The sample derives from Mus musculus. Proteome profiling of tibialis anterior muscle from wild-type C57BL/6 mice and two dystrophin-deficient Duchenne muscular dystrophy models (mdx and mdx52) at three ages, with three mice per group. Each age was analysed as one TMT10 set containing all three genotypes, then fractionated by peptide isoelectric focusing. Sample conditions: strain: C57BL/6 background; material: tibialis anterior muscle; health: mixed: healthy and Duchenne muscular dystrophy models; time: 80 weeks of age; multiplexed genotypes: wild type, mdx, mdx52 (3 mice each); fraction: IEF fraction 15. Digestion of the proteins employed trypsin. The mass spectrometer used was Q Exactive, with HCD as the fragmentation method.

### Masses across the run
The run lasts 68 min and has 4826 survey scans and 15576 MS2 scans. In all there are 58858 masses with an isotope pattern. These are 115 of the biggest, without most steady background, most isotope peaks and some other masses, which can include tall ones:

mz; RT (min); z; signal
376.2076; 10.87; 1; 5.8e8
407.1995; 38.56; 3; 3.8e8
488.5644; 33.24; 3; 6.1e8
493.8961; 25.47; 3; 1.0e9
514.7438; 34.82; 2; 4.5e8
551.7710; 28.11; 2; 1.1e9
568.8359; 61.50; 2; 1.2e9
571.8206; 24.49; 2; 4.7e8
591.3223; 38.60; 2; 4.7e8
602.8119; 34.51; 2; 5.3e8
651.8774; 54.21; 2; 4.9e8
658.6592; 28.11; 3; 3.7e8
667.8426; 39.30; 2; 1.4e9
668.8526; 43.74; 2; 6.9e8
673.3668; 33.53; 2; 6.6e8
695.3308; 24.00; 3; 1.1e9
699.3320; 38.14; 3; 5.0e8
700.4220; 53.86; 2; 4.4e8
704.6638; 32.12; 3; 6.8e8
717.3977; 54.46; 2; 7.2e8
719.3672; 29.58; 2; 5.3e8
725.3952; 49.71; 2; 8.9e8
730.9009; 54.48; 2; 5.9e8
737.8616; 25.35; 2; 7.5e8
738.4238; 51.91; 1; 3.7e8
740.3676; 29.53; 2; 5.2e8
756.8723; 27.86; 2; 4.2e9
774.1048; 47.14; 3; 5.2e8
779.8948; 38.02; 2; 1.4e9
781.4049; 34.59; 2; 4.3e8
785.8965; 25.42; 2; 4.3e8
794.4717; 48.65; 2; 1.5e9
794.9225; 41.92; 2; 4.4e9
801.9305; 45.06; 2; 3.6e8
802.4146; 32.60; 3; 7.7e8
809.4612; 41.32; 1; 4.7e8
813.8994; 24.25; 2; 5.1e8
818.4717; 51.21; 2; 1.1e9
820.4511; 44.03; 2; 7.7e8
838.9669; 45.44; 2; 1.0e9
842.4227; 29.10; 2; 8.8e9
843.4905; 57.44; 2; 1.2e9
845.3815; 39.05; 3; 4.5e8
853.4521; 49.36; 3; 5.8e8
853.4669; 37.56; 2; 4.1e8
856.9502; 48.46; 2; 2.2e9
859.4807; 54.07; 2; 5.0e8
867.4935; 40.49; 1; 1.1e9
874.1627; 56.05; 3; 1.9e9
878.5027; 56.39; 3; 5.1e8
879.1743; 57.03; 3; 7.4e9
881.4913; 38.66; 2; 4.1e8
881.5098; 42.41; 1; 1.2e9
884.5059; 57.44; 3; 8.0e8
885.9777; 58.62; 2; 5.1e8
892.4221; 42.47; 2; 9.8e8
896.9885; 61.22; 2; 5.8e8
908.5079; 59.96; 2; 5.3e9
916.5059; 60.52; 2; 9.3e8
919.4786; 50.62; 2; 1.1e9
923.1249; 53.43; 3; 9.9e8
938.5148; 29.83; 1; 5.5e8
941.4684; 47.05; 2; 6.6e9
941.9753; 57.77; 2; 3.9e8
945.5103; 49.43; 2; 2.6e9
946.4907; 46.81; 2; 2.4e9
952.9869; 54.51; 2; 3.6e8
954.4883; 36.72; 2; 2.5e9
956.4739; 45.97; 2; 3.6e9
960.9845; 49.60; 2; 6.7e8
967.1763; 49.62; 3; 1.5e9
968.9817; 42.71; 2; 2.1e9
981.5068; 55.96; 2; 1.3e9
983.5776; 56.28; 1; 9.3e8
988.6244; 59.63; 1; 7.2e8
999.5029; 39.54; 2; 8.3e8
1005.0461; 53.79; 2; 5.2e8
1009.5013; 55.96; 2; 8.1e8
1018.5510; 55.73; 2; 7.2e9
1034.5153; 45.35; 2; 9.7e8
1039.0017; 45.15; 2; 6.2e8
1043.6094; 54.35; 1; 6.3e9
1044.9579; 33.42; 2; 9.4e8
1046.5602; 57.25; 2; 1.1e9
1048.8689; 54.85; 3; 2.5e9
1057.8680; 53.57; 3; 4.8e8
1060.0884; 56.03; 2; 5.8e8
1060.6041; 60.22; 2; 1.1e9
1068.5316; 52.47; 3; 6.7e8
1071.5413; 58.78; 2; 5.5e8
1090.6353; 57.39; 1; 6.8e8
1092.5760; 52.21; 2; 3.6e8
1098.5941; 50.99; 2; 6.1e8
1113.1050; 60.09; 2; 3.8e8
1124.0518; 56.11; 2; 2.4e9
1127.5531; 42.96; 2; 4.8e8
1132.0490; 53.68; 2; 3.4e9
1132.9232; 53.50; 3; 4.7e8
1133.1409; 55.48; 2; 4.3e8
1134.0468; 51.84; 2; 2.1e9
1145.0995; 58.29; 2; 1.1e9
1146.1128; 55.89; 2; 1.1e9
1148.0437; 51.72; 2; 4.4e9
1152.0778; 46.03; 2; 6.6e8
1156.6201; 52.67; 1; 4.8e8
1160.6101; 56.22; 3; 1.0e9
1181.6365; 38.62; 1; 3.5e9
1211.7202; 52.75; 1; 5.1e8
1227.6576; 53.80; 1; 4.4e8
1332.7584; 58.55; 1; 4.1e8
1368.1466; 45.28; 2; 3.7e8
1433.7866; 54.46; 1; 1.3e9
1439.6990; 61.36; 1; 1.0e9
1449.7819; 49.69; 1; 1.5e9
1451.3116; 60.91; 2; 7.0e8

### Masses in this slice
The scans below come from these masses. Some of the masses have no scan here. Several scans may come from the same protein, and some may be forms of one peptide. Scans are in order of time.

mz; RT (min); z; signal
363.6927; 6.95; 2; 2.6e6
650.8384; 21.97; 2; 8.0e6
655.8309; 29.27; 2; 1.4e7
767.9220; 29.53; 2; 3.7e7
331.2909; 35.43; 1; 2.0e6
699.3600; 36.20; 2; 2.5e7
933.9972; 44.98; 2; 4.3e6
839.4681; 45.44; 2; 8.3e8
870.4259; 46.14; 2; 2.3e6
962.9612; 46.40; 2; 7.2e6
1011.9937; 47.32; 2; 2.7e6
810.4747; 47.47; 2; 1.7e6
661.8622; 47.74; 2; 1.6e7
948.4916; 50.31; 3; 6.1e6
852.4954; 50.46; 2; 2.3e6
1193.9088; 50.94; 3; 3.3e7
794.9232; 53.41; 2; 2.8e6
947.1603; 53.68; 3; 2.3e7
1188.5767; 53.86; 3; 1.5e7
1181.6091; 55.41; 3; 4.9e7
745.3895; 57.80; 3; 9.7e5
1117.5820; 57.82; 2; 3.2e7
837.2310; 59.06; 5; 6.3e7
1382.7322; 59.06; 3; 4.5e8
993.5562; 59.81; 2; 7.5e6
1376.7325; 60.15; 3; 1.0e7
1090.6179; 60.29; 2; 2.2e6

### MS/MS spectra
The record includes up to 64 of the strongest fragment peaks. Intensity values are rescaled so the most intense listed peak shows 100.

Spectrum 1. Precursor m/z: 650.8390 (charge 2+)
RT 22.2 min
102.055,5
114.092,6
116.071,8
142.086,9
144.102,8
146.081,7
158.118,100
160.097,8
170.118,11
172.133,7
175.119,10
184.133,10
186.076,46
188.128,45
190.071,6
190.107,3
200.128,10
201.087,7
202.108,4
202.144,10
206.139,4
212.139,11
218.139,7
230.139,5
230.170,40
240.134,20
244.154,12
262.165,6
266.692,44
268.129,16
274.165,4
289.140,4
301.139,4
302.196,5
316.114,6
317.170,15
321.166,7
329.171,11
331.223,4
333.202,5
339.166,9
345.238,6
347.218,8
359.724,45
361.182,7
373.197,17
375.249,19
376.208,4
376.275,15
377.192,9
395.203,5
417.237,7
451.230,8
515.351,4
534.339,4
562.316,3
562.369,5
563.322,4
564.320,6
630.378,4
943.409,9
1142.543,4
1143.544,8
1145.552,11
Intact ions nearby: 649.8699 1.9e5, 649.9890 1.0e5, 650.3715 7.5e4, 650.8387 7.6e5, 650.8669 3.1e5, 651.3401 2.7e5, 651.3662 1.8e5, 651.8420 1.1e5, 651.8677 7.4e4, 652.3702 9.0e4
Candidate sequences: unassigned

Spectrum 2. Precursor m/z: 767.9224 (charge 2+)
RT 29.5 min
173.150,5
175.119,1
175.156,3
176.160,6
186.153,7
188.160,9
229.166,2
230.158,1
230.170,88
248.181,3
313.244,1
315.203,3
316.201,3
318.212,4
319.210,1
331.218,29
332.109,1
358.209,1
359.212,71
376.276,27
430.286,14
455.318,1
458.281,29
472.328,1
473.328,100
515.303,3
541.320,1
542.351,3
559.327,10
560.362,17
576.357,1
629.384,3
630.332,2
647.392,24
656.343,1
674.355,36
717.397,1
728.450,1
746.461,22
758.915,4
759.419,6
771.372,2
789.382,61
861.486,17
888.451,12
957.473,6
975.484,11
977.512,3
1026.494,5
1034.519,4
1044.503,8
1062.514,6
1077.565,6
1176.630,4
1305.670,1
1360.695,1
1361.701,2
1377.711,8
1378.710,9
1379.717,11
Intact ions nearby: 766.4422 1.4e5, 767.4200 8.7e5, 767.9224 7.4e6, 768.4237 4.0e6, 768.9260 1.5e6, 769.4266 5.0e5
Candidate sequences:
1. [+229.1629]-EVTDDVSSPK[+229.1629] (99%)
Source protein: Triadin (Trdn, E9Q9K5)
Ions assigned:
230.170 → tag ion
331.218 → a1
332.109 → int TDD
359.212 → b1
376.276 → y1
430.286 → a2
455.318 → y2-18
458.281 → b2
473.328 → y2
541.320 → b3-18
542.351 → y3-18
559.327 → b3
560.362 → y3
629.384 → y4-18
647.392 → y4
656.343 → b4-18
674.355 → b4
728.450 → y5-18
746.461 → y5
758.915 → precursor-18(2+)
759.419 → precursor-18(2+)+i
771.372 → b5-18
789.382 → b5
861.486 → y6
888.451 → b6
957.473 → b7-18
975.484 → b7
1034.519 → a8
1044.503 → b8-18
1062.514 → b8
1077.565 → y8
1176.630 → y9

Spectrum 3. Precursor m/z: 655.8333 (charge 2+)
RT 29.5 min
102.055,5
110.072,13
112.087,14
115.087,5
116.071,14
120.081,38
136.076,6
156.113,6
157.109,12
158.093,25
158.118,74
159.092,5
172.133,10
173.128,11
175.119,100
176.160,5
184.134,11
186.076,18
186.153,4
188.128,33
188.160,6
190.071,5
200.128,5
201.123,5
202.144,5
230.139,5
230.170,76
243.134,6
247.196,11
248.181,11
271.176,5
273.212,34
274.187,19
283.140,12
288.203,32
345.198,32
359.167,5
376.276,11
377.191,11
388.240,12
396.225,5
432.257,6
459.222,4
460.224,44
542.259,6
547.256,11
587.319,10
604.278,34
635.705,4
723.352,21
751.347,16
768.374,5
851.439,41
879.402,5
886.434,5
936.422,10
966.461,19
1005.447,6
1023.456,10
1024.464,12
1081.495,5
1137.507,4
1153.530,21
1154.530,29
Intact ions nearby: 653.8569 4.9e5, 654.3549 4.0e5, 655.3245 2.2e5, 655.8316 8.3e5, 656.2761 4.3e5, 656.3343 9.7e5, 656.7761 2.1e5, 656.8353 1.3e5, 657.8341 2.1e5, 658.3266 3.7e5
Candidate sequences:
1. [+229.1629]-DDSGFQGSLR (99%)
Source protein: Immunoglobulin-like and fibronectin type III domain-containing protein 1 (Igfn1, Q3KNY0)
Ions assigned:
112.087 → imm R-17
120.081 → imm F
157.109 → y1-18
158.093 → y1-17
173.128 → int SL-28
175.119 → y1
201.123 → int SL
230.170 → tag ion
271.176 → y2-17
288.203 → y2
345.198 → b1
432.257 → y4
460.224 → b2
547.256 → b3
604.278 → b4
723.352 → a5
751.347 → b5
851.439 → y8
879.402 → b6
936.422 → b7
966.461 → y9
1005.447 → b8-18
1023.456 → b8
1024.464 → b8+i

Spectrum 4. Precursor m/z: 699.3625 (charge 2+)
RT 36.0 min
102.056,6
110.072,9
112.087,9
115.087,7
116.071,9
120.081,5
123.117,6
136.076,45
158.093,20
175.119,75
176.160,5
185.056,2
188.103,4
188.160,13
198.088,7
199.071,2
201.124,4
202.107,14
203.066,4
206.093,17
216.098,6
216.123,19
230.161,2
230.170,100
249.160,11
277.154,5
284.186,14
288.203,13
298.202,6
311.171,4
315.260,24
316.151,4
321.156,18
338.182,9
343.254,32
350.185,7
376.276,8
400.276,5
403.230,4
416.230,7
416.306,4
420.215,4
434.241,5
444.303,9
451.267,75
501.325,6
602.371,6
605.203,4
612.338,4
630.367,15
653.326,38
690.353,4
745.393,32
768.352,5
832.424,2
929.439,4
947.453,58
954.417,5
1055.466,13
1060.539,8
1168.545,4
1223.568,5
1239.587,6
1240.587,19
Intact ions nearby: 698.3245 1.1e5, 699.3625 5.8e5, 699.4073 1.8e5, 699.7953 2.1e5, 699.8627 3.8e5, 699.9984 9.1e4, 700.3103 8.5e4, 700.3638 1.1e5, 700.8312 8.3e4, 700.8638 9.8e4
Candidate sequences:
1. [+229.1629]-LTGEDSDLYR (99%)
Source protein: Immunoglobulin-like and fibronectin type III domain-containing protein 1 (Igfn1, Q3KNY0)
Ions assigned:
102.056 → imm E
112.087 → imm R-17
136.076 → imm Y
158.093 → y1-17
175.119 → y1
185.056 → int DS-18
203.066 → int DS
230.170 → tag ion
249.160 → int LY-28
277.154 → int LY
315.260 → a1
316.151 → int SDL
321.156 → y2-17
338.182 → y2
343.254 → b1
416.306 → a2
434.241 → y3-17
444.303 → b2
451.267 → y3
501.325 → b3
602.371 → a4
630.367 → b4
653.326 → y5
690.353 → precursor-18(2+)
745.393 → b5
768.352 → y6
832.424 → b6
929.439 → b7-18
947.453 → b7
954.417 → y8
1055.466 → y9
1060.539 → b8

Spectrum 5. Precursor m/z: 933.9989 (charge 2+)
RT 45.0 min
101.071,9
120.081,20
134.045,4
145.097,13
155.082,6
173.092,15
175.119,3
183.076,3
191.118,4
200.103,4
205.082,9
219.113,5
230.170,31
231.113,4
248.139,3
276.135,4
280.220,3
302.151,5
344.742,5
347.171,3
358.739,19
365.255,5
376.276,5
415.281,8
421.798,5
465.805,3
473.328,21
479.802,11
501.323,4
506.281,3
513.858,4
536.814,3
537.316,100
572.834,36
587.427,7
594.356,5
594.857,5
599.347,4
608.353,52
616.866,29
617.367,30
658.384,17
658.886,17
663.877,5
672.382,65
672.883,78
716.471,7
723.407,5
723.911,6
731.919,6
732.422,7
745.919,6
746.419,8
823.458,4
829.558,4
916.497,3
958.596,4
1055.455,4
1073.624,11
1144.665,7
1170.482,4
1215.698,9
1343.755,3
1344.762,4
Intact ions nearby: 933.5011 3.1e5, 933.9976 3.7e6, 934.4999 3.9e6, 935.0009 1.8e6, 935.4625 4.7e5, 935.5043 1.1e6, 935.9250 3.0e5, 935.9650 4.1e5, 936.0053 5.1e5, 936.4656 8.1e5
Candidate sequences:
1. [+229.1629]-K[+229.1629]EIEDAAQFATAD (99%)
Source protein: Pyruvate dehydrogenase E1 component subunit alpha, somatic form, mitochondrial (Pdha1, P35486)
Ions assigned:
101.071 → imm Q
120.081 → imm F
134.045 → y1
205.082 → y2
230.170 → tag ion
347.171 → int AQF
572.834 → b6(2+)
587.427 → b1
599.347 → b7-18(2+)
608.353 → b7(2+)
672.382 → b8(2+)
672.883 → b8(2+)+i
716.471 → b2
745.919 → b9(2+)
746.419 → b9(2+)+i
829.558 → b3
958.596 → b4
1073.624 → b5
1144.665 → b6
1215.698 → b7
1343.755 → b8
1344.762 → b8+i

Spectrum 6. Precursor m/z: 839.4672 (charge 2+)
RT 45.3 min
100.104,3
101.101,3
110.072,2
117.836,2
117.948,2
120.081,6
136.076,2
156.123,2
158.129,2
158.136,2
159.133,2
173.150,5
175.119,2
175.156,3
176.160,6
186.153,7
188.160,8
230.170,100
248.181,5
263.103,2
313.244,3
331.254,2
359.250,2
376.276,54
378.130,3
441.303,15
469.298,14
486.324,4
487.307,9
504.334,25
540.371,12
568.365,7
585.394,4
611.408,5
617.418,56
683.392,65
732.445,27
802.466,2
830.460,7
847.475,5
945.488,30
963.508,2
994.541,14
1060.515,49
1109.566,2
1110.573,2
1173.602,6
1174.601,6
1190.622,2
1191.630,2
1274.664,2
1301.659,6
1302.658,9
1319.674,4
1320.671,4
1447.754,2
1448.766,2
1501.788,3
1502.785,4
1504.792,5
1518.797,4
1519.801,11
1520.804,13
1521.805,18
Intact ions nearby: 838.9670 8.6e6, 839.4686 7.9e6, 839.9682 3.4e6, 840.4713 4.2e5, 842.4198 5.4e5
Candidate sequences: no confident match

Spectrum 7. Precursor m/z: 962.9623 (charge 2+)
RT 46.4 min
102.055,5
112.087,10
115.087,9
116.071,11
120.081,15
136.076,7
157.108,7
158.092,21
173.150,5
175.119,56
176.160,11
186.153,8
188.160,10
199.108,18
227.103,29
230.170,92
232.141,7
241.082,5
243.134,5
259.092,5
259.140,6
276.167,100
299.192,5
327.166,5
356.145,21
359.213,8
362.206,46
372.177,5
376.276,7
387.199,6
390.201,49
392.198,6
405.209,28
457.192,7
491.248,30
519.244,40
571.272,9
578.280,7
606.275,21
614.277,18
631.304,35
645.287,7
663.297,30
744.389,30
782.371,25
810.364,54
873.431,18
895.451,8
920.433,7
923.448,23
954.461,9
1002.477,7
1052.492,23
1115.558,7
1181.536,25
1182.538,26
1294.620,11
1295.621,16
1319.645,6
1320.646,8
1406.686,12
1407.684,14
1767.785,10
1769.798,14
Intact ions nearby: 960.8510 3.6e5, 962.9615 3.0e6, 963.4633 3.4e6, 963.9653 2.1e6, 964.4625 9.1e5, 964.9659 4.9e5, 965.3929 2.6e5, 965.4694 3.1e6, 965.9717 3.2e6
Candidate sequences:
1. [+229.1629]-C[+57.0215]ESGFIEELPEETR (99%)
Source protein: E3 ubiquitin-protein ligase RNF126 (Rnf126, Q91YL2)
Ions assigned:
102.055 → imm E
112.087 → imm R-17
120.081 → imm F
157.108 → y1-18
158.092 → y1-17
175.119 → y1
199.108 → int PE-28
227.103 → int PE
230.170 → tag ion
241.082 → int EE-18
243.134 → int IE
259.092 → int EE
259.140 → y2-17
276.167 → y2
356.145 → int PEE
362.206 → a1
372.177 → int IEE
387.199 → y3-18
390.201 → b1
405.209 → y3
457.192 → int PEET
491.248 → a2
519.244 → b2
578.280 → a3
606.275 → b3
614.277 → y5-17
631.304 → y5
645.287 → b4-18
663.297 → b4
744.389 → y6
782.371 → a5
810.364 → b5
873.431 → y7
895.451 → a6
923.448 → b6
1002.477 → y8
1052.492 → b7
1115.558 → y9
1181.536 → b8
1182.538 → b8+i
1294.620 → b9
1295.621 → b9+i
1319.645 → y11
1320.646 → y11+i
1406.686 → y12
1407.684 → y12+i

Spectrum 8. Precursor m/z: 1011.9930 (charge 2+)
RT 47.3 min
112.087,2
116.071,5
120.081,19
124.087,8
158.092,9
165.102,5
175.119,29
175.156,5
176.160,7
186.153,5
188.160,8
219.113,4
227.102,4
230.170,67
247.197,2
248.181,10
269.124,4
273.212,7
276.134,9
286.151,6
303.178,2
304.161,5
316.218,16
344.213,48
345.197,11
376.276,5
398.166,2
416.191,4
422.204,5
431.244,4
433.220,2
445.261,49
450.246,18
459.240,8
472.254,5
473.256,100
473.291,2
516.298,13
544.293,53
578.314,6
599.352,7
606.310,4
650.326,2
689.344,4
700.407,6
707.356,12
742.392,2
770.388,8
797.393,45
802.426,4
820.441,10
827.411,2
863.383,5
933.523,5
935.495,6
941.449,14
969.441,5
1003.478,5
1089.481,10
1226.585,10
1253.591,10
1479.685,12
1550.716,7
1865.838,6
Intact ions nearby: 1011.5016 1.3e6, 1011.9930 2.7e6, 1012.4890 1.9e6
Candidate sequences:
1. [+229.1629]-NEAPEGNLGDFAEFQR (99%)
Source protein: General transcription factor 3C polypeptide 4 (Gtf3c4, Q8BMQ2)
Ions assigned:
112.087 → imm R-17
120.081 → imm F
158.092 → y1-17
175.119 → y1
219.113 → int FA
227.102 → int PE
230.170 → tag ion
276.134 → int FQ
286.151 → y2-17
303.178 → y2
316.218 → a1
344.213 → b1
398.166 → int PEGN
433.220 → y3-17
445.261 → a2
450.246 → y3
473.256 → b2
516.298 → a3
544.293 → b3
650.326 → y5
742.392 → a5
770.388 → b5
797.393 → y6
827.411 → b6
941.449 → b7
969.441 → y8
1003.478 → precursor-17(2+)
1226.585 → b10
1253.591 → y11
1479.685 → y13
1550.716 → y14

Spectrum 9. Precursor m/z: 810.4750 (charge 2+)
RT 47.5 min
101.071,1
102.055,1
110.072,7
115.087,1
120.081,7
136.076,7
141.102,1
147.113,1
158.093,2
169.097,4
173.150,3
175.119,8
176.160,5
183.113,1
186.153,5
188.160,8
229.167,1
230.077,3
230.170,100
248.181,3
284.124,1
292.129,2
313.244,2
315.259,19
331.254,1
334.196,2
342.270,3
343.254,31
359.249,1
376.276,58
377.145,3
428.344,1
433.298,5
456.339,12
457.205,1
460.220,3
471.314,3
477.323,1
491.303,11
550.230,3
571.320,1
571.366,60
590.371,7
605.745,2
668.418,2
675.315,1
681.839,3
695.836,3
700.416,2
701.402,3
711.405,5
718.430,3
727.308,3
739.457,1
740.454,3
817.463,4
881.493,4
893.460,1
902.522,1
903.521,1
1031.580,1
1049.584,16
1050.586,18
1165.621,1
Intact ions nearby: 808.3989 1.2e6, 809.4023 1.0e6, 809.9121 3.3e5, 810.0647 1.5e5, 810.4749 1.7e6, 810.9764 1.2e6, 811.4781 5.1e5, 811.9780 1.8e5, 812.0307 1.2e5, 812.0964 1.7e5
Candidate sequences:
1. [+229.1629]-ILDPAYQVDK[+229.1629] (99%)
Source protein: Myosin-binding protein C, slow-type (Mybpc1, Q6P6L5)
Ions assigned:
101.071 → imm Q
136.076 → imm Y
141.102 → int PA-28
169.097 → int PA
230.170 → tag ion
284.124 → int DPA
292.129 → int YQ
315.259 → a1
343.254 → b1
359.249 → y1-17
376.276 → y1
428.344 → a2
456.339 → b2
460.220 → int PAYQ
491.303 → y2
571.366 → b3
590.371 → y3
668.418 → b4
700.416 → y4-18
701.402 → y4-17
718.430 → y4
739.457 → b5
881.493 → y5
902.522 → b6
1031.580 → y7-18
1049.584 → y7
1050.586 → y7+i

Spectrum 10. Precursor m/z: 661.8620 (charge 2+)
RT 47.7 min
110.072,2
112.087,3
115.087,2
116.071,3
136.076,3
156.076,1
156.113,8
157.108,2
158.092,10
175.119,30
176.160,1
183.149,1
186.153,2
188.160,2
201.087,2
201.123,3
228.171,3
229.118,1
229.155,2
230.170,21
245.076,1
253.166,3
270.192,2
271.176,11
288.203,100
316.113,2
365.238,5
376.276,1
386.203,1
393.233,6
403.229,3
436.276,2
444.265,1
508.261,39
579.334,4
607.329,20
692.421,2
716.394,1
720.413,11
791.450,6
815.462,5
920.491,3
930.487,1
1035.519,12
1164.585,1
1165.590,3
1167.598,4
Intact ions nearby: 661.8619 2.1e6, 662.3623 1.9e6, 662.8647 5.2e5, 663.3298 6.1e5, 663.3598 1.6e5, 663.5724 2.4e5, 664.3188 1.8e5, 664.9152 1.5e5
Candidate sequences:
1. [+229.1629]-YDVIAEDLR (99%)
Source protein: Leucine-rich repeat-containing protein 14B (Lrrc14b, Q3UJB3)
Ions assigned:
112.087 → imm R-17
136.076 → imm Y
157.108 → y1-18
158.092 → y1-17
175.119 → y1
201.087 → int AE
201.123 → int DL-28
229.118 → int DL
230.170 → tag ion
245.076 → int ED
270.192 → y2-18
271.176 → y2-17
288.203 → y2
316.113 → int AED
365.238 → a1
386.203 → y3-17
393.233 → b1
403.229 → y3
508.261 → b2
579.334 → a3
607.329 → b3
692.421 → a4
716.394 → y6
720.413 → b4
791.450 → b5
815.462 → y7
920.491 → b6
930.487 → y8
1035.519 → b7

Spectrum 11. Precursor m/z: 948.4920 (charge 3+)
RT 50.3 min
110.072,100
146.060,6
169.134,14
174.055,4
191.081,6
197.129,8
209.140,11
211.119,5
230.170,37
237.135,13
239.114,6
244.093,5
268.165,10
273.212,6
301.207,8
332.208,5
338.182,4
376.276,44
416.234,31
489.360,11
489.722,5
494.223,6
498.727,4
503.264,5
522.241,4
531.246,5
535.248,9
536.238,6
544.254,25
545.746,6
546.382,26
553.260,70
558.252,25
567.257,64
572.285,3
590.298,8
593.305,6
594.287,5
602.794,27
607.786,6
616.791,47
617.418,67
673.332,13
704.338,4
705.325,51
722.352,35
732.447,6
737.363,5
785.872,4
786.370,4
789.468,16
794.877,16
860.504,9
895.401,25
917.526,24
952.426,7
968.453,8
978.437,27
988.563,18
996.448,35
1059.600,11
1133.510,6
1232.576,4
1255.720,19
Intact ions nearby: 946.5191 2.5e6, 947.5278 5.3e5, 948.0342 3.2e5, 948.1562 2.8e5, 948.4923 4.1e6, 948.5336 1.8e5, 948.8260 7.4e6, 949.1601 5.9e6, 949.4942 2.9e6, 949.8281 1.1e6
Candidate sequences:
1. [+229.1629]-ADSSDW[+3.9949]THVLQDPVAAGAGDAGLK[+229.1629] (90%)
Source protein: Junctional sarcoplasmic reticulum protein 1 (Jsrp1, Q3MI48)
Ions assigned:
110.072 → imm H
169.134 → int PV-28
197.129 → int PV
209.140 → int HV-28
211.119 → int TH-28
230.170 → tag ion
237.135 → int HV
239.114 → int TH
244.093 → int QD
268.165 → int PVA
273.212 → a1
301.207 → b1
338.182 → int THV
376.276 → y1
416.234 → b2
489.360 → y2
503.264 → b3
546.382 → y3
558.252 → b8-18(2+)
567.257 → b8(2+)
572.285 → b4-18
590.298 → b4
607.786 → b9-18(2+)
616.791 → b9(2+)
617.418 → y4
673.332 → b10(2+)
705.325 → b5
732.447 → y5
737.363 → b11(2+)
785.872 → b12-18(2+)
786.370 → b12-17(2+)
789.468 → y6
794.877 → b12(2+)
860.504 → y7
895.401 → b6
917.526 → y8
968.453 → a7
978.437 → b7-18
988.563 → y9
996.448 → b7
1059.600 → y10
1133.510 → b8
1232.576 → b9
1255.720 → y12

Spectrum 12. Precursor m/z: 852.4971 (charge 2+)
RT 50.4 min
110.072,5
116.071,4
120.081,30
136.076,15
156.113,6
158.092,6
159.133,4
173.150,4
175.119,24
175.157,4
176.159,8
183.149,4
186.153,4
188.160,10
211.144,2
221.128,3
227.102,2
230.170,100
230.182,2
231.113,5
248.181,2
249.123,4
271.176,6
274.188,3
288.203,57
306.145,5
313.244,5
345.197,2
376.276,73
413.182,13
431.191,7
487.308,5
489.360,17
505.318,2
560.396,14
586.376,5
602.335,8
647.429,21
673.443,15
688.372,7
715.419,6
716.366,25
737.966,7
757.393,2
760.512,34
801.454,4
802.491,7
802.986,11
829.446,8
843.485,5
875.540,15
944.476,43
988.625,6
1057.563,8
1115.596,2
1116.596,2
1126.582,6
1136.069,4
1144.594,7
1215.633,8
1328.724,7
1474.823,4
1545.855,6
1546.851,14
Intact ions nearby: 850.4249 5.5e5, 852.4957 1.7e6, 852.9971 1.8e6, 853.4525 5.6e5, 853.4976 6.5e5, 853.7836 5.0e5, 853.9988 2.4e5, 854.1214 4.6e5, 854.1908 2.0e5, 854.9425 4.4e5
Candidate sequences:
1. [+229.1629]-EEK[+100.0160]IDLSAIK[+229.1629] (90%)
Source protein: Myosin light chain 1/3, skeletal muscle isoform (Myl1, P05977)
Ions assigned:
230.170 → tag ion
376.276 → y1
489.360 → y2
560.396 → y3
647.429 → y4
688.372 → a3
716.366 → b3
760.512 → y5
801.454 → a4
829.446 → b4
843.485 → precursor-18(2+)
875.540 → y6
944.476 → b5
988.625 → y7
1057.563 → b6
1116.596 → a7
1126.582 → b7-18
1144.594 → b7
1215.633 → b8
1328.724 → b9

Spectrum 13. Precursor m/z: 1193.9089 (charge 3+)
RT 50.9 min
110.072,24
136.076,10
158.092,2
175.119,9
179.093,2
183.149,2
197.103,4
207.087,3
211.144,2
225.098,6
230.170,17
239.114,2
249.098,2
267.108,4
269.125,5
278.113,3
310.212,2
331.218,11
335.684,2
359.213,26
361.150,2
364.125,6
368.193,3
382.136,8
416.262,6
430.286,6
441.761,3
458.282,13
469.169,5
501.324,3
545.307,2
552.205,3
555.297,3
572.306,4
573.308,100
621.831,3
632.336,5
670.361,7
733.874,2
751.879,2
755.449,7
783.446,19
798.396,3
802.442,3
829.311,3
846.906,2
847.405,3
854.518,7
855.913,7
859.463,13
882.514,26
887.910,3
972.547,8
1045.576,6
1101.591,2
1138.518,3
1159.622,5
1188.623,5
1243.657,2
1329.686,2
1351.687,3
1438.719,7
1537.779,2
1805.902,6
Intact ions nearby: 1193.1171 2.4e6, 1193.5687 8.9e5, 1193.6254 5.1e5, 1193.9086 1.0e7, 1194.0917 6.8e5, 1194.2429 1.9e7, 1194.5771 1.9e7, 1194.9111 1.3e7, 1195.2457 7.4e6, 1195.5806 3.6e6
Candidate sequences:
1. [+229.1629]-EVDPLVYNM[+15.9949]SHEDPGNVSYSEIGGLSEQIR (99%)
Source protein: 26S proteasome regulatory subunit 10B (Psmc6, P62334)
Ions assigned:
110.072 → imm H
136.076 → imm Y
158.092 → y1-17
175.119 → y1
183.149 → int PL-28
197.103 → int SH-28
207.087 → int SH-18
211.144 → int PL
225.098 → int SH
230.170 → tag ion
239.114 → int HE-28
249.098 → int HE-18
267.108 → int HE
269.125 → int PGN
278.113 → int YN
310.212 → int PLV
331.218 → a1
359.213 → b1
364.125 → int HED-18
368.193 → int PGNV
382.136 → int HED
416.262 → y3
430.286 → a2
458.282 → b2
469.169 → int SHED
545.307 → y4
555.297 → b3-18
573.308 → b3
632.336 → y5
670.361 → b4
755.449 → a5
783.446 → b5
802.442 → y7
854.518 → a6
859.463 → y8
882.514 → b6
887.910 → b13(2+)
972.547 → y9
1045.576 → b7
1101.591 → y10
1159.622 → b8
1188.623 → y11
1329.686 → b10-64
1351.687 → y12
1438.719 → y13
1537.779 → y14
1805.902 → y17

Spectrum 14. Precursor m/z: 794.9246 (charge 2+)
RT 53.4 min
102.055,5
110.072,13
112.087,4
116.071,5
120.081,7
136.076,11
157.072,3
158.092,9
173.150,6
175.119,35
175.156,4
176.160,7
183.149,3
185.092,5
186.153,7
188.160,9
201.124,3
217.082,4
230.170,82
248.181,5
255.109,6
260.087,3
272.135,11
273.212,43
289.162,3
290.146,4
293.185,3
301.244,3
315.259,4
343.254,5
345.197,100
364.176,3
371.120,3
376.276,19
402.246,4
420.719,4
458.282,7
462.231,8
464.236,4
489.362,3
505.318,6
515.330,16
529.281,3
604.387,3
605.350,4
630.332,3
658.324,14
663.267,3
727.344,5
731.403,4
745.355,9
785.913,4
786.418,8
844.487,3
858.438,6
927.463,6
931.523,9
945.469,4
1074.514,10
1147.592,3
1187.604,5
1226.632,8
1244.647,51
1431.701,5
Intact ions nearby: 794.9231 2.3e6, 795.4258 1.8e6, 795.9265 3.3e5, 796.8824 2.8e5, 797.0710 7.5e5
Candidate sequences:
1. [+229.1629]-DPSESLSELLNR (99%)
Source protein: Isoform 2 of Death-associated protein kinase 2 (Dapk2, Q8VDF3-2) (or a close relative)
Ions assigned:
102.055 → imm E
112.087 → imm R-17
158.092 → y1-17
175.119 → y1
185.092 → int PS
201.124 → int SL
217.082 → int SE
230.170 → tag ion
272.135 → y2-17
289.162 → y2
345.197 → b1
402.246 → y3
515.330 → y4
529.281 → b3
630.332 → a4
658.324 → b4
727.344 → b5-18
731.403 → y6
745.355 → b5
785.913 → precursor-18(2+)
844.487 → y7
858.438 → b6
927.463 → b7-18
931.523 → y8
945.469 → b7
1074.514 → b8
1147.592 → y10
1187.604 → b9
1226.632 → y11-18
1244.647 → y11

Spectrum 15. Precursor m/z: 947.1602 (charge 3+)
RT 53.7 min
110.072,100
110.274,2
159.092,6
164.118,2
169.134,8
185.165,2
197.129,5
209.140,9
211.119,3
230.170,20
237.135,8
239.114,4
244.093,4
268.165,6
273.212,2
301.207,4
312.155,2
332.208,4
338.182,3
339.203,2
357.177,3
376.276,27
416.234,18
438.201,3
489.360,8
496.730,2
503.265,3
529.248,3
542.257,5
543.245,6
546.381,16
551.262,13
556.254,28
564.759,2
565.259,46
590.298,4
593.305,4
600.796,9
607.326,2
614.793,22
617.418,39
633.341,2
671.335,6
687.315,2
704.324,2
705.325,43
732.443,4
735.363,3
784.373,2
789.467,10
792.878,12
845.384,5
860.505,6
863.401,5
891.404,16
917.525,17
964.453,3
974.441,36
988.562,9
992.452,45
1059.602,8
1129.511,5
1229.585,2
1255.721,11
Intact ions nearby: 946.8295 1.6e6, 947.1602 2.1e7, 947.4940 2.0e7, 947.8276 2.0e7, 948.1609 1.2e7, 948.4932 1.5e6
Against scan 11, the neutral mass is about 4.00 Da lighter. Shared peaks include that scan's y4, y5, y6, y7, y8, y9, y10 and y12. Shifted by that mass, divided by the ion's charge: that scan's b6 to 891.404, b7 to 992.452, b8 to 1129.511, b8(2+) to 565.259, b9(2+) to 614.793.
Candidate sequences:
1. [+229.1629]-ADSSDWTHVLQDPVAAGAGDAGLK[+229.1629] (99%)
Source protein: Junctional sarcoplasmic reticulum protein 1 (Jsrp1, Q3MI48)
Ions assigned:
110.072 → imm H
159.092 → imm W
169.134 → int PV-28
197.129 → int PV
209.140 → int HV-28
211.119 → int TH-28
230.170 → tag ion
237.135 → int HV
239.114 → int TH
244.093 → int QD
268.165 → int PVA
273.212 → a1
301.207 → b1
312.155 → int DPV
338.182 → int THV
339.203 → int PVAA
357.177 → int LQD
376.276 → y1
416.234 → b2
489.360 → y2
503.265 → b3
546.381 → y3
556.254 → b8-18(2+)
565.259 → b8(2+)
590.298 → b4
614.793 → b9(2+)
617.418 → y4
671.335 → b10(2+)
687.315 → b5-18
705.325 → b5
732.443 → y5
735.363 → b11(2+)
789.467 → y6
792.878 → b12(2+)
860.505 → y7
891.404 → b6
917.525 → y8
964.453 → a7
974.441 → b7-18
988.562 → y9
992.452 → b7
1059.602 → y10
1129.511 → b8
1255.721 → y12

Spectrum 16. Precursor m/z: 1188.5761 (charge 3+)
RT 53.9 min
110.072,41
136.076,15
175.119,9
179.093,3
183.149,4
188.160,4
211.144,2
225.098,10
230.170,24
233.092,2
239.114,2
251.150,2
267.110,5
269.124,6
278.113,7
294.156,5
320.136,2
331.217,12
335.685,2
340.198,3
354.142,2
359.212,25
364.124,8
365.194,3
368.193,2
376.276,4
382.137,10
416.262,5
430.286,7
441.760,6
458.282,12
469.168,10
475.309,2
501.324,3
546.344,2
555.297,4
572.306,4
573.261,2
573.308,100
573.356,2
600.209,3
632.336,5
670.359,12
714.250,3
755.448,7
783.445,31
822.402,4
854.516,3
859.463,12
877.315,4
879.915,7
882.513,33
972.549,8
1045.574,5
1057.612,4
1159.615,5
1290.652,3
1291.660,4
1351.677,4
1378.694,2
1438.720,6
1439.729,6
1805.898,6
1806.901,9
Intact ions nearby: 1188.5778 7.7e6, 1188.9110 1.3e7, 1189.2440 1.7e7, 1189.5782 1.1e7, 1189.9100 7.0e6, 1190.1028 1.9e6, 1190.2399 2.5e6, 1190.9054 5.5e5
Against scan 13, this peptide measures about 16.00 Da lighter. Recurring here: that scan's y1, y3, y5, y8, y9, y12, y13 and y17. Shifted by that mass, divided by the ion's charge: that scan's b13(2+) to 879.915.
Candidate sequences:
1. [+229.1629]-EVDPLVYNMSHEDPGNVSYSEIGGLSEQIR (99%)
Source protein: 26S proteasome regulatory subunit 10B (Psmc6, P62334)
Ions assigned:
110.072 → imm H
136.076 → imm Y
175.119 → y1
183.149 → int PL-28
211.144 → int PL
225.098 → int SH
230.170 → tag ion
239.114 → int HE-28
267.110 → int HE
269.124 → int PGN
278.113 → int YN
331.217 → a1
354.142 → int SHE
359.212 → b1
364.124 → int HED-18
368.193 → int PGNV
382.137 → int HED
416.262 → y3
430.286 → a2
458.282 → b2
469.168 → int SHED
555.297 → b3-18
573.308 → b3
632.336 → y5
670.359 → b4
755.448 → a5
783.445 → b5
822.402 → b12(2+)
854.516 → a6
859.463 → y8
879.915 → b13(2+)
882.513 → b6
972.549 → y9
1045.574 → b7
1159.615 → b8
1290.652 → b9
1291.660 → b9+i
1351.677 → y12
1438.720 → y13
1439.729 → y13+i
1805.898 → y17
1806.901 → y17+i

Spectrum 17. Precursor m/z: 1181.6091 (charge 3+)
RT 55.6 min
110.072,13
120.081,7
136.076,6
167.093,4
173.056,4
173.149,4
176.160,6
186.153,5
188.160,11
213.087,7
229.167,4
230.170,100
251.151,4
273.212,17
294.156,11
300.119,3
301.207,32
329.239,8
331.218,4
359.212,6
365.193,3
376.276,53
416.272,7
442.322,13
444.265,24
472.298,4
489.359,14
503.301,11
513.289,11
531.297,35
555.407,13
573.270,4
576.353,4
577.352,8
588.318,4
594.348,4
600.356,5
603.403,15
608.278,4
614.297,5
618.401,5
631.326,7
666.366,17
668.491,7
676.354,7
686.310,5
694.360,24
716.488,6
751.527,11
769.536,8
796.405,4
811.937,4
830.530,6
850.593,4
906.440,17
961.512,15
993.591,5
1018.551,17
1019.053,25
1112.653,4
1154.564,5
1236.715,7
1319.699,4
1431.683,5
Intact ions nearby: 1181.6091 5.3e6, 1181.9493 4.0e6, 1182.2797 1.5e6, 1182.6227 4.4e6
Candidate sequences:
1. [+229.1629]-AE[+14.0157]SYPDSSTLVIDVAERDDSGVYNINLK[+229.1629] (90%)
Source protein: Myosin-binding protein C, slow-type (Mybpc1, Q6P6L5)
Ions assigned:
136.076 → imm Y
213.087 → int PD
230.170 → tag ion
273.212 → a1
300.119 → int PDS
301.207 → b1
376.276 → y1
416.272 → a2
444.265 → b2
489.359 → y2
503.301 → a3
513.289 → b3-18
531.297 → b3
603.403 → y3
666.366 → a4
676.354 → b4-18
694.360 → b4
716.488 → y4
811.937 → y12(2+)
830.530 → y5
906.440 → b6
961.512 → y15(2+)
993.591 → y6
1236.715 → y9

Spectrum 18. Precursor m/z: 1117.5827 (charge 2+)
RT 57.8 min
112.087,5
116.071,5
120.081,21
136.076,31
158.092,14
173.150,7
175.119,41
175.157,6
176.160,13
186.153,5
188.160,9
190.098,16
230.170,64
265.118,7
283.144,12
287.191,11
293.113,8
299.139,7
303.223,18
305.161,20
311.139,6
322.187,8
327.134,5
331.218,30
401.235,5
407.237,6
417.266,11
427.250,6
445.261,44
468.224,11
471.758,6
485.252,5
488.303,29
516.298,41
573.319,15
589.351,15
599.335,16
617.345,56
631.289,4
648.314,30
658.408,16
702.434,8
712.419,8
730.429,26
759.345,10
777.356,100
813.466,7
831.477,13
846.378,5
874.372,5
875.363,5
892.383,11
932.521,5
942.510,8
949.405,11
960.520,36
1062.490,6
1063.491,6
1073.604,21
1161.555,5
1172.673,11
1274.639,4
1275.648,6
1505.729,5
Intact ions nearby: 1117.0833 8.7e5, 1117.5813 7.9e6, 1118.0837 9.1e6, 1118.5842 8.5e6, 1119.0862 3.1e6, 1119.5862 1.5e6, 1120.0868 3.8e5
Candidate sequences:
1. [+229.1629]-TNATITELVIGN[+0.9840]EYYFR (99%)
Source protein: Myosin-binding protein C, slow-type (Mybpc1, Q6P6L5)
Ions assigned:
112.087 → imm R-17
120.081 → imm F
136.076 → imm Y
158.092 → y1-17
175.119 → y1
230.170 → tag ion
265.118 → int EY-28
283.144 → int YF-28
293.113 → int EY
299.139 → int YY-28
303.223 → a1
305.161 → y2-17
311.139 → int YF
322.187 → y2
327.134 → int YY
331.218 → b1
417.266 → a2
427.250 → b2-18
445.261 → b2
468.224 → y3-17
485.252 → y3
488.303 → a3
516.298 → b3
589.351 → a4
599.335 → b4-18
617.345 → b4
631.289 → y4-17
648.314 → y4
702.434 → a5
712.419 → b5-18
730.429 → b5
759.345 → y5-18
777.356 → y5
813.466 → b6-18
831.477 → b6
874.372 → y6-18
875.363 → y6-17
892.383 → y6
932.521 → a7
942.510 → b7-18
949.405 → y7
960.520 → b7
1062.490 → y8
1063.491 → y8+i
1073.604 → b8
1161.555 → y9
1172.673 → b9
1274.639 → y10
1275.648 → y10+i

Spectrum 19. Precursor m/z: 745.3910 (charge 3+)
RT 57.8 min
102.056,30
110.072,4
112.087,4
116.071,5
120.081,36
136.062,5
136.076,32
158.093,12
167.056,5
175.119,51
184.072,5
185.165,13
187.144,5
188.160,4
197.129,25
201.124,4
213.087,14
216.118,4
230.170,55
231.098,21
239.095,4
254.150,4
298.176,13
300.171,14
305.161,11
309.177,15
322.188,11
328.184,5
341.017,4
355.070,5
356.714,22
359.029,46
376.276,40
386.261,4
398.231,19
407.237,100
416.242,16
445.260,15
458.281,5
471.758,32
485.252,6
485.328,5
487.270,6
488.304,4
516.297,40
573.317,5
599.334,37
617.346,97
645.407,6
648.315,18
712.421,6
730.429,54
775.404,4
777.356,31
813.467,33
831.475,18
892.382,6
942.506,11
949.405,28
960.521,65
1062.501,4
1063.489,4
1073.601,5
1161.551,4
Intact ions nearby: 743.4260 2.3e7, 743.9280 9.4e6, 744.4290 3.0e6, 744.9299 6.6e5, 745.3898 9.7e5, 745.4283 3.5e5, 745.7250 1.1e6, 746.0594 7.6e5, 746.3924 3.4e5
The same neutral mass as scan 18, in a different charge state and at about the same time. The peaks in common include scan 18's y1, y2, y3, y4, y5, y6, y7 and y9.
Candidate sequences:
1. [+229.1629]-TNATITELVIGN[+0.9840]EYYFR (99%)
Source protein: Myosin-binding protein C, slow-type (Mybpc1, Q6P6L5)
Ions assigned:
102.056 → imm E
112.087 → imm R-17
120.081 → imm F
136.076 → imm Y
158.093 → y1-17
175.119 → y1
213.087 → int TE-18
230.170 → tag ion
231.098 → int TE
305.161 → y2-17
322.188 → y2
445.260 → b2
485.252 → y3
488.304 → a3
516.297 → b3
599.334 → b4-18
617.346 → b4
648.315 → y4
712.421 → b5-18
730.429 → b5
777.356 → y5
813.467 → b6-18
831.475 → b6
892.382 → y6
942.506 → b7-18
949.405 → y7
960.521 → b7
1073.601 → b8
1161.551 → y9

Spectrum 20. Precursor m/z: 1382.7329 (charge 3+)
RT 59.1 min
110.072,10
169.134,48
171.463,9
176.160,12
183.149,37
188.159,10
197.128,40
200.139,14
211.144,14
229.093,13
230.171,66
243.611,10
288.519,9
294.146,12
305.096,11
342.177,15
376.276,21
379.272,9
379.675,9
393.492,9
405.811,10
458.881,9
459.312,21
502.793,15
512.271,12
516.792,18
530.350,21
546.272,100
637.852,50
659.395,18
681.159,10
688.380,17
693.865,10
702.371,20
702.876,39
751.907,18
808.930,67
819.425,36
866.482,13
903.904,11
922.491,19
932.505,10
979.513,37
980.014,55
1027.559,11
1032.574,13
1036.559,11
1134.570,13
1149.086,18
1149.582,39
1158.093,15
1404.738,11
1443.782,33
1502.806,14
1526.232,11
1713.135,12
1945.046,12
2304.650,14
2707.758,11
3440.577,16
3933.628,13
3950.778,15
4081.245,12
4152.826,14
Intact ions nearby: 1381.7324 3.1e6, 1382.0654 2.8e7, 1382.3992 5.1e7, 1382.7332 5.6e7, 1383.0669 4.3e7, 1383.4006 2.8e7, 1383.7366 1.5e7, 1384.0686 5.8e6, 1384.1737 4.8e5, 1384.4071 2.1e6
Candidate sequences:
1. [+229.1629]-SNDK[+229.1629]ELEEVNLNN[+0.9840]IQDIPIPVLSDLC[+57.0215]EAM[+15.9949]K[+229.1629] selected as M+1 (45%)
2. [+229.1629]-SNDK[+229.1629]ELEEVNLNNIQDIPIPVLSDLC[+57.0215]EAM[+15.9949]K[+229.1629] selected as M+2 (35%)
Either deamidation, or the instrument picked a heavier isotope.
Source protein: Tropomodulin-4 (Tmod4, Q9JLH8), if the peptide is right
Ions assigned (top candidate):
230.171 → tag ion
342.177 → int NLN
376.276 → y1
459.312 → y2-64
512.271 → int PVLSD
516.792 → b5(2+)
530.350 → y3-64
546.272 → b3
637.852 → b7(2+)
659.395 → y4-64
693.865 → b8-17(2+)
702.371 → b8(2+)
702.876 → b8(2+)+i
751.907 → b9(2+)
808.930 → b10(2+)
819.425 → y5-64
922.491 → b12(2+)
932.505 → y6-64
980.014 → b13(2+)
1027.559 → b14-18(2+)
1032.574 → b5
1036.559 → b14(2+)
1134.570 → y8-64
1149.086 → b16-18(2+)
1149.582 → b16-17(2+)
1158.093 → b16(2+)
1502.806 → b9

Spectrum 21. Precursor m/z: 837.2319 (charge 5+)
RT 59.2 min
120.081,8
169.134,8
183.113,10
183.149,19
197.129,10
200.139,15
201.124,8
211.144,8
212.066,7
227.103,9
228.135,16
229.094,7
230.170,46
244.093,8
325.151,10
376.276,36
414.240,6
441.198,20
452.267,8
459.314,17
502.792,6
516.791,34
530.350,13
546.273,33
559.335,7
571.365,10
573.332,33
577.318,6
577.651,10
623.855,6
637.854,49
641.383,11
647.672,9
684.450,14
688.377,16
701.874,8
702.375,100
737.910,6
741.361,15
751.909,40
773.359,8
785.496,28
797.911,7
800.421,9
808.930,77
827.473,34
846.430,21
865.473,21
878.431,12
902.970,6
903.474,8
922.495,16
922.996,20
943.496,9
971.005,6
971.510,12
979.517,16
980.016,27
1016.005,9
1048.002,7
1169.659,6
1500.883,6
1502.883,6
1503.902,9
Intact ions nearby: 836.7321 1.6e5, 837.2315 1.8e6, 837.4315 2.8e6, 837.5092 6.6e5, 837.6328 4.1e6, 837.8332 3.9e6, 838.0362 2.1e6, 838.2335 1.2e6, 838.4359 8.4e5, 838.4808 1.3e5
Candidate sequences:
1. [+229.1629]-SNDK[+229.1629]ELEEVNLNNIQDIPIPVLSDLC[+57.0215]EAM[+15.9949]K[+229.1629] plus a calcium ion in place of two protons (+37.947 Da), site not determined (40%)
Source protein: Tropomodulin-4 (Tmod4, Q9JLH8), if the peptide is right
Ions assigned:
169.134 → int PV-28
183.113 → int LS-18
183.149 → int IP-28
197.129 → int PV
200.139 → int NL-28
201.124 → int LS
211.144 → int IP
228.135 → int NL
229.094 → int NN
230.170 → tag ion
244.093 → int QD
376.276 → y1
452.267 → b4(2+)
459.314 → y2-64
516.791 → b5(2+)
530.350 → y3-64
546.273 → b3
573.332 → b6(2+)
577.318 → y3-17
637.854 → b7(2+)
702.375 → b8(2+)
741.361 → y11-64(2+)
751.909 → b9(2+)
773.359 → y11(2+)
800.421 → b10-17(2+)
808.930 → b10(2+)
846.430 → y13-64(2+)
865.473 → b11(2+)
878.431 → y13(2+)
922.495 → b12(2+)
922.996 → b12(2+)+i
971.005 → b13-17(2+)
971.510 → b13-17(2+)+i
979.517 → b13(2+)
980.016 → b13(2+)+i
1048.002 → y16-17(2+)

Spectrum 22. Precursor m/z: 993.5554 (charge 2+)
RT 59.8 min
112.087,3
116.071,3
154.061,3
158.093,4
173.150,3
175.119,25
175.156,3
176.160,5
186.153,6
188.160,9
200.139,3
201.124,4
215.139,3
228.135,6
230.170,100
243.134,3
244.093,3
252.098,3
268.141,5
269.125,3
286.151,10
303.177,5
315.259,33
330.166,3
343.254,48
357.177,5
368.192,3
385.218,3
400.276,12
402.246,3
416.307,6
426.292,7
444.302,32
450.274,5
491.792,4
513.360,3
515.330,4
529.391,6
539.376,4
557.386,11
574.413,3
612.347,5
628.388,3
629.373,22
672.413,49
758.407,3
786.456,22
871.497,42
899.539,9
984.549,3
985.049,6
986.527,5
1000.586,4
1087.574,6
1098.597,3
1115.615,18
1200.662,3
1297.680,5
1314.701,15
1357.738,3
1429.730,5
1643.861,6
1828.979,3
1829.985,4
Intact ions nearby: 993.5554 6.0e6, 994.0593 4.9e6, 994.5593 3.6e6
Candidate sequences:
1. [+229.1629]-LTLDNLTDLENLVQR (99%)
Source protein: Ankyrin repeat domain-containing protein 23 (Ankrd23, Q812A3)
Ions assigned:
112.087 → imm R-17
158.093 → y1-17
175.119 → y1
200.139 → int NL-28
215.139 → int TL
228.135 → int NL
230.170 → tag ion
243.134 → int LE
244.093 → int EN
286.151 → y2-17
303.177 → y2
315.259 → a1
330.166 → int TLD
343.254 → b1
357.177 → int LEN
385.218 → y3-17
402.246 → y3
416.307 → a2
426.292 → b2-18
444.302 → b2
515.330 → y4
529.391 → a3
539.376 → b3-18
557.386 → b3
612.347 → y5-17
629.373 → y5
672.413 → b4
786.456 → b5
871.497 → y7
899.539 → b6
984.549 → precursor-18(2+)
985.049 → precursor-17(2+)
986.527 → y8
1000.586 → b7
1087.574 → y9
1098.597 → b8-17
1115.615 → b8
1200.662 → y10
1297.680 → y11-17
1314.701 → y11
1357.738 → b10
1429.730 → y12
1643.861 → y14

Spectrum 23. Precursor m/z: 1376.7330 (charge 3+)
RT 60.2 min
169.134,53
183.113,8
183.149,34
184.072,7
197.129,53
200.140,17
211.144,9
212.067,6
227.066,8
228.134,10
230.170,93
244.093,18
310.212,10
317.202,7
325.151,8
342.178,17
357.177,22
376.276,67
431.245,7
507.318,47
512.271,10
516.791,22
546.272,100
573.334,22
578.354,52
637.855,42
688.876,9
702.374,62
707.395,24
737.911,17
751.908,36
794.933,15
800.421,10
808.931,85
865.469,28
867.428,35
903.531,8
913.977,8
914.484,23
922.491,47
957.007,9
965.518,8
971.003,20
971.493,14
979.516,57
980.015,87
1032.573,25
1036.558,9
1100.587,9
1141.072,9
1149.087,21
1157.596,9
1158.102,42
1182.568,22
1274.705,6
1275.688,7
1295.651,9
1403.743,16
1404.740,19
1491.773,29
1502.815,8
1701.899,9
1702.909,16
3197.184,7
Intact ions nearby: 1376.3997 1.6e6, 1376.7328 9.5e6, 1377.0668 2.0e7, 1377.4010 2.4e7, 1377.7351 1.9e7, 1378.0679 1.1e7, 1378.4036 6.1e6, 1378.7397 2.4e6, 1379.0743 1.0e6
Candidate sequences:
1. [+229.1629]-SNDK[+229.1629]ELEEVNLNNIQDIPIPVLSDLC[+57.0215]EAMK[+229.1629] (99%)
Source protein: Tropomodulin-4 (Tmod4, Q9JLH8)
Ions assigned:
169.134 → int PV-28
183.149 → int IP-28
197.129 → int PV
200.140 → int NL-28
211.144 → int IP
228.134 → int NL
230.170 → tag ion
244.093 → int QD
310.212 → int IPV
317.202 → b1
342.178 → int NLN
357.177 → int IQD
376.276 → y1
431.245 → b2
507.318 → y2
512.271 → int PVLSD
516.791 → b5(2+)
546.272 → b3
573.334 → b6(2+)
578.354 → y3
637.855 → b7(2+)
702.374 → b8(2+)
707.395 → y4
751.908 → b9(2+)
800.421 → b10-17(2+)
808.931 → b10(2+)
865.469 → b11(2+)
867.428 → y5
903.531 → b4
913.977 → b12-17(2+)
922.491 → b12(2+)
957.007 → y15-17(2+)
965.518 → y15(2+)
971.003 → b13-17(2+)
979.516 → b13(2+)
980.015 → b13(2+)+i
1032.573 → b5
1149.087 → b16-17(2+)
1157.596 → b16(2+)
1182.568 → y8
1274.705 → b7
1295.651 → y9
1403.743 → b8
1404.740 → b8+i
1491.773 → y11
1502.815 → b9
1701.899 → y13
1702.909 → y13+i

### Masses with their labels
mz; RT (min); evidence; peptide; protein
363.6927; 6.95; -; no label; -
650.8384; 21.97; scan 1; no label; -
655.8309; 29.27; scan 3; [+229.1629]-DDSGFQGSLR; Igfn1
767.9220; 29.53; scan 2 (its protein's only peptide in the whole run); [+229.1629]-EVTDDVSSPK[+229.1629]; Trdn (rests on one peptide)
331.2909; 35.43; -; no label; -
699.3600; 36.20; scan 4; [+229.1629]-LTGEDSDLYR; Igfn1
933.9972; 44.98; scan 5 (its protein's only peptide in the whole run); [+229.1629]-K[+229.1629]EIEDAAQFATAD; Pdha1 (rests on one peptide)
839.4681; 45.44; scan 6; no label; -
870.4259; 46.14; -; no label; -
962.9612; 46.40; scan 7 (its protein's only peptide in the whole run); [+229.1629]-C[+57.0215]ESGFIEELPEETR; Rnf126 (rests on one peptide)
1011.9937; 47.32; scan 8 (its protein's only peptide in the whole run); [+229.1629]-NEAPEGNLGDFAEFQR; Gtf3c4 (rests on one peptide)
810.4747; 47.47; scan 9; [+229.1629]-ILDPAYQVDK[+229.1629]; Mybpc1
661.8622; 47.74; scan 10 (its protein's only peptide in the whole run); [+229.1629]-YDVIAEDLR; Lrrc14b (rests on one peptide)
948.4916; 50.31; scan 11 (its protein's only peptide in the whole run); [+229.1629]-ADSSDW[+3.9949]THVLQDPVAAGAGDAGLK[+229.1629]; Jsrp1 (rests on one peptide)
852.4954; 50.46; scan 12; [+229.1629]-EEK[+100.0160]IDLSAIK[+229.1629]; Myl1
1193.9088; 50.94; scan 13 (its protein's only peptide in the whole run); [+229.1629]-EVDPLVYNM[+15.9949]SHEDPGNVSYSEIGGLSEQIR; Psmc6 (rests on one peptide)
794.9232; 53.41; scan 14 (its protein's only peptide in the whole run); [+229.1629]-DPSESLSELLNR; Dapk2 (or a close relative) (rests on one peptide)
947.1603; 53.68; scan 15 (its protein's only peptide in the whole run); [+229.1629]-ADSSDWTHVLQDPVAAGAGDAGLK[+229.1629]; Jsrp1 (rests on one peptide)
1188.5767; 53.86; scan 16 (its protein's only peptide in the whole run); [+229.1629]-EVDPLVYNMSHEDPGNVSYSEIGGLSEQIR; Psmc6 (rests on one peptide)
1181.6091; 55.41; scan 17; [+229.1629]-AE[+14.0157]SYPDSSTLVIDVAERDDSGVYNINLK[+229.1629]; Mybpc1
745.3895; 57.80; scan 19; [+229.1629]-TNATITELVIGN[+0.9840]EYYFR; Mybpc1
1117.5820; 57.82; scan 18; [+229.1629]-TNATITELVIGN[+0.9840]EYYFR; Mybpc1
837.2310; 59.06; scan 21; [+229.1629]-SNDK[+229.1629]ELEEVNLNNIQDIPIPVLSDLC[+57.0215]EAM[+15.9949]K[+229.1629] + a calcium ion in place of two protons (+37.947 Da) (site open) (only a guess); Tmod4, if the peptide is right
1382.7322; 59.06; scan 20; [+229.1629]-SNDK[+229.1629]ELEEVNLNN[+0.9840]IQDIPIPVLSDLC[+57.0215]EAM[+15.9949]K[+229.1629] selected as M+1 (only a guess); Tmod4, if the peptide is right
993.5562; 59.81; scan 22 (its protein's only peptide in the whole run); [+229.1629]-LTLDNLTDLENLVQR; Ankrd23 (rests on one peptide)
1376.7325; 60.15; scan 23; [+229.1629]-SNDK[+229.1629]ELEEVNLNNIQDIPIPVLSDLC[+57.0215]EAMK[+229.1629]; Tmod4
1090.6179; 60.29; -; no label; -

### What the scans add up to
- Scans 3 and 4: 2 peptides of Immunoglobulin-like and fibronectin type III domain-containing protein 1 (Igfn1, Q3KNY0). These scans cover residues 251-260 and 1657-1666 of its 2849 residues.
- Scans 9, 17, 18 and 19: 3 peptides of Myosin-binding protein C, slow-type (Mybpc1, Q6P6L5). These scans cover residues 258-267, 576-603 and 971-987 of its 1124 residues.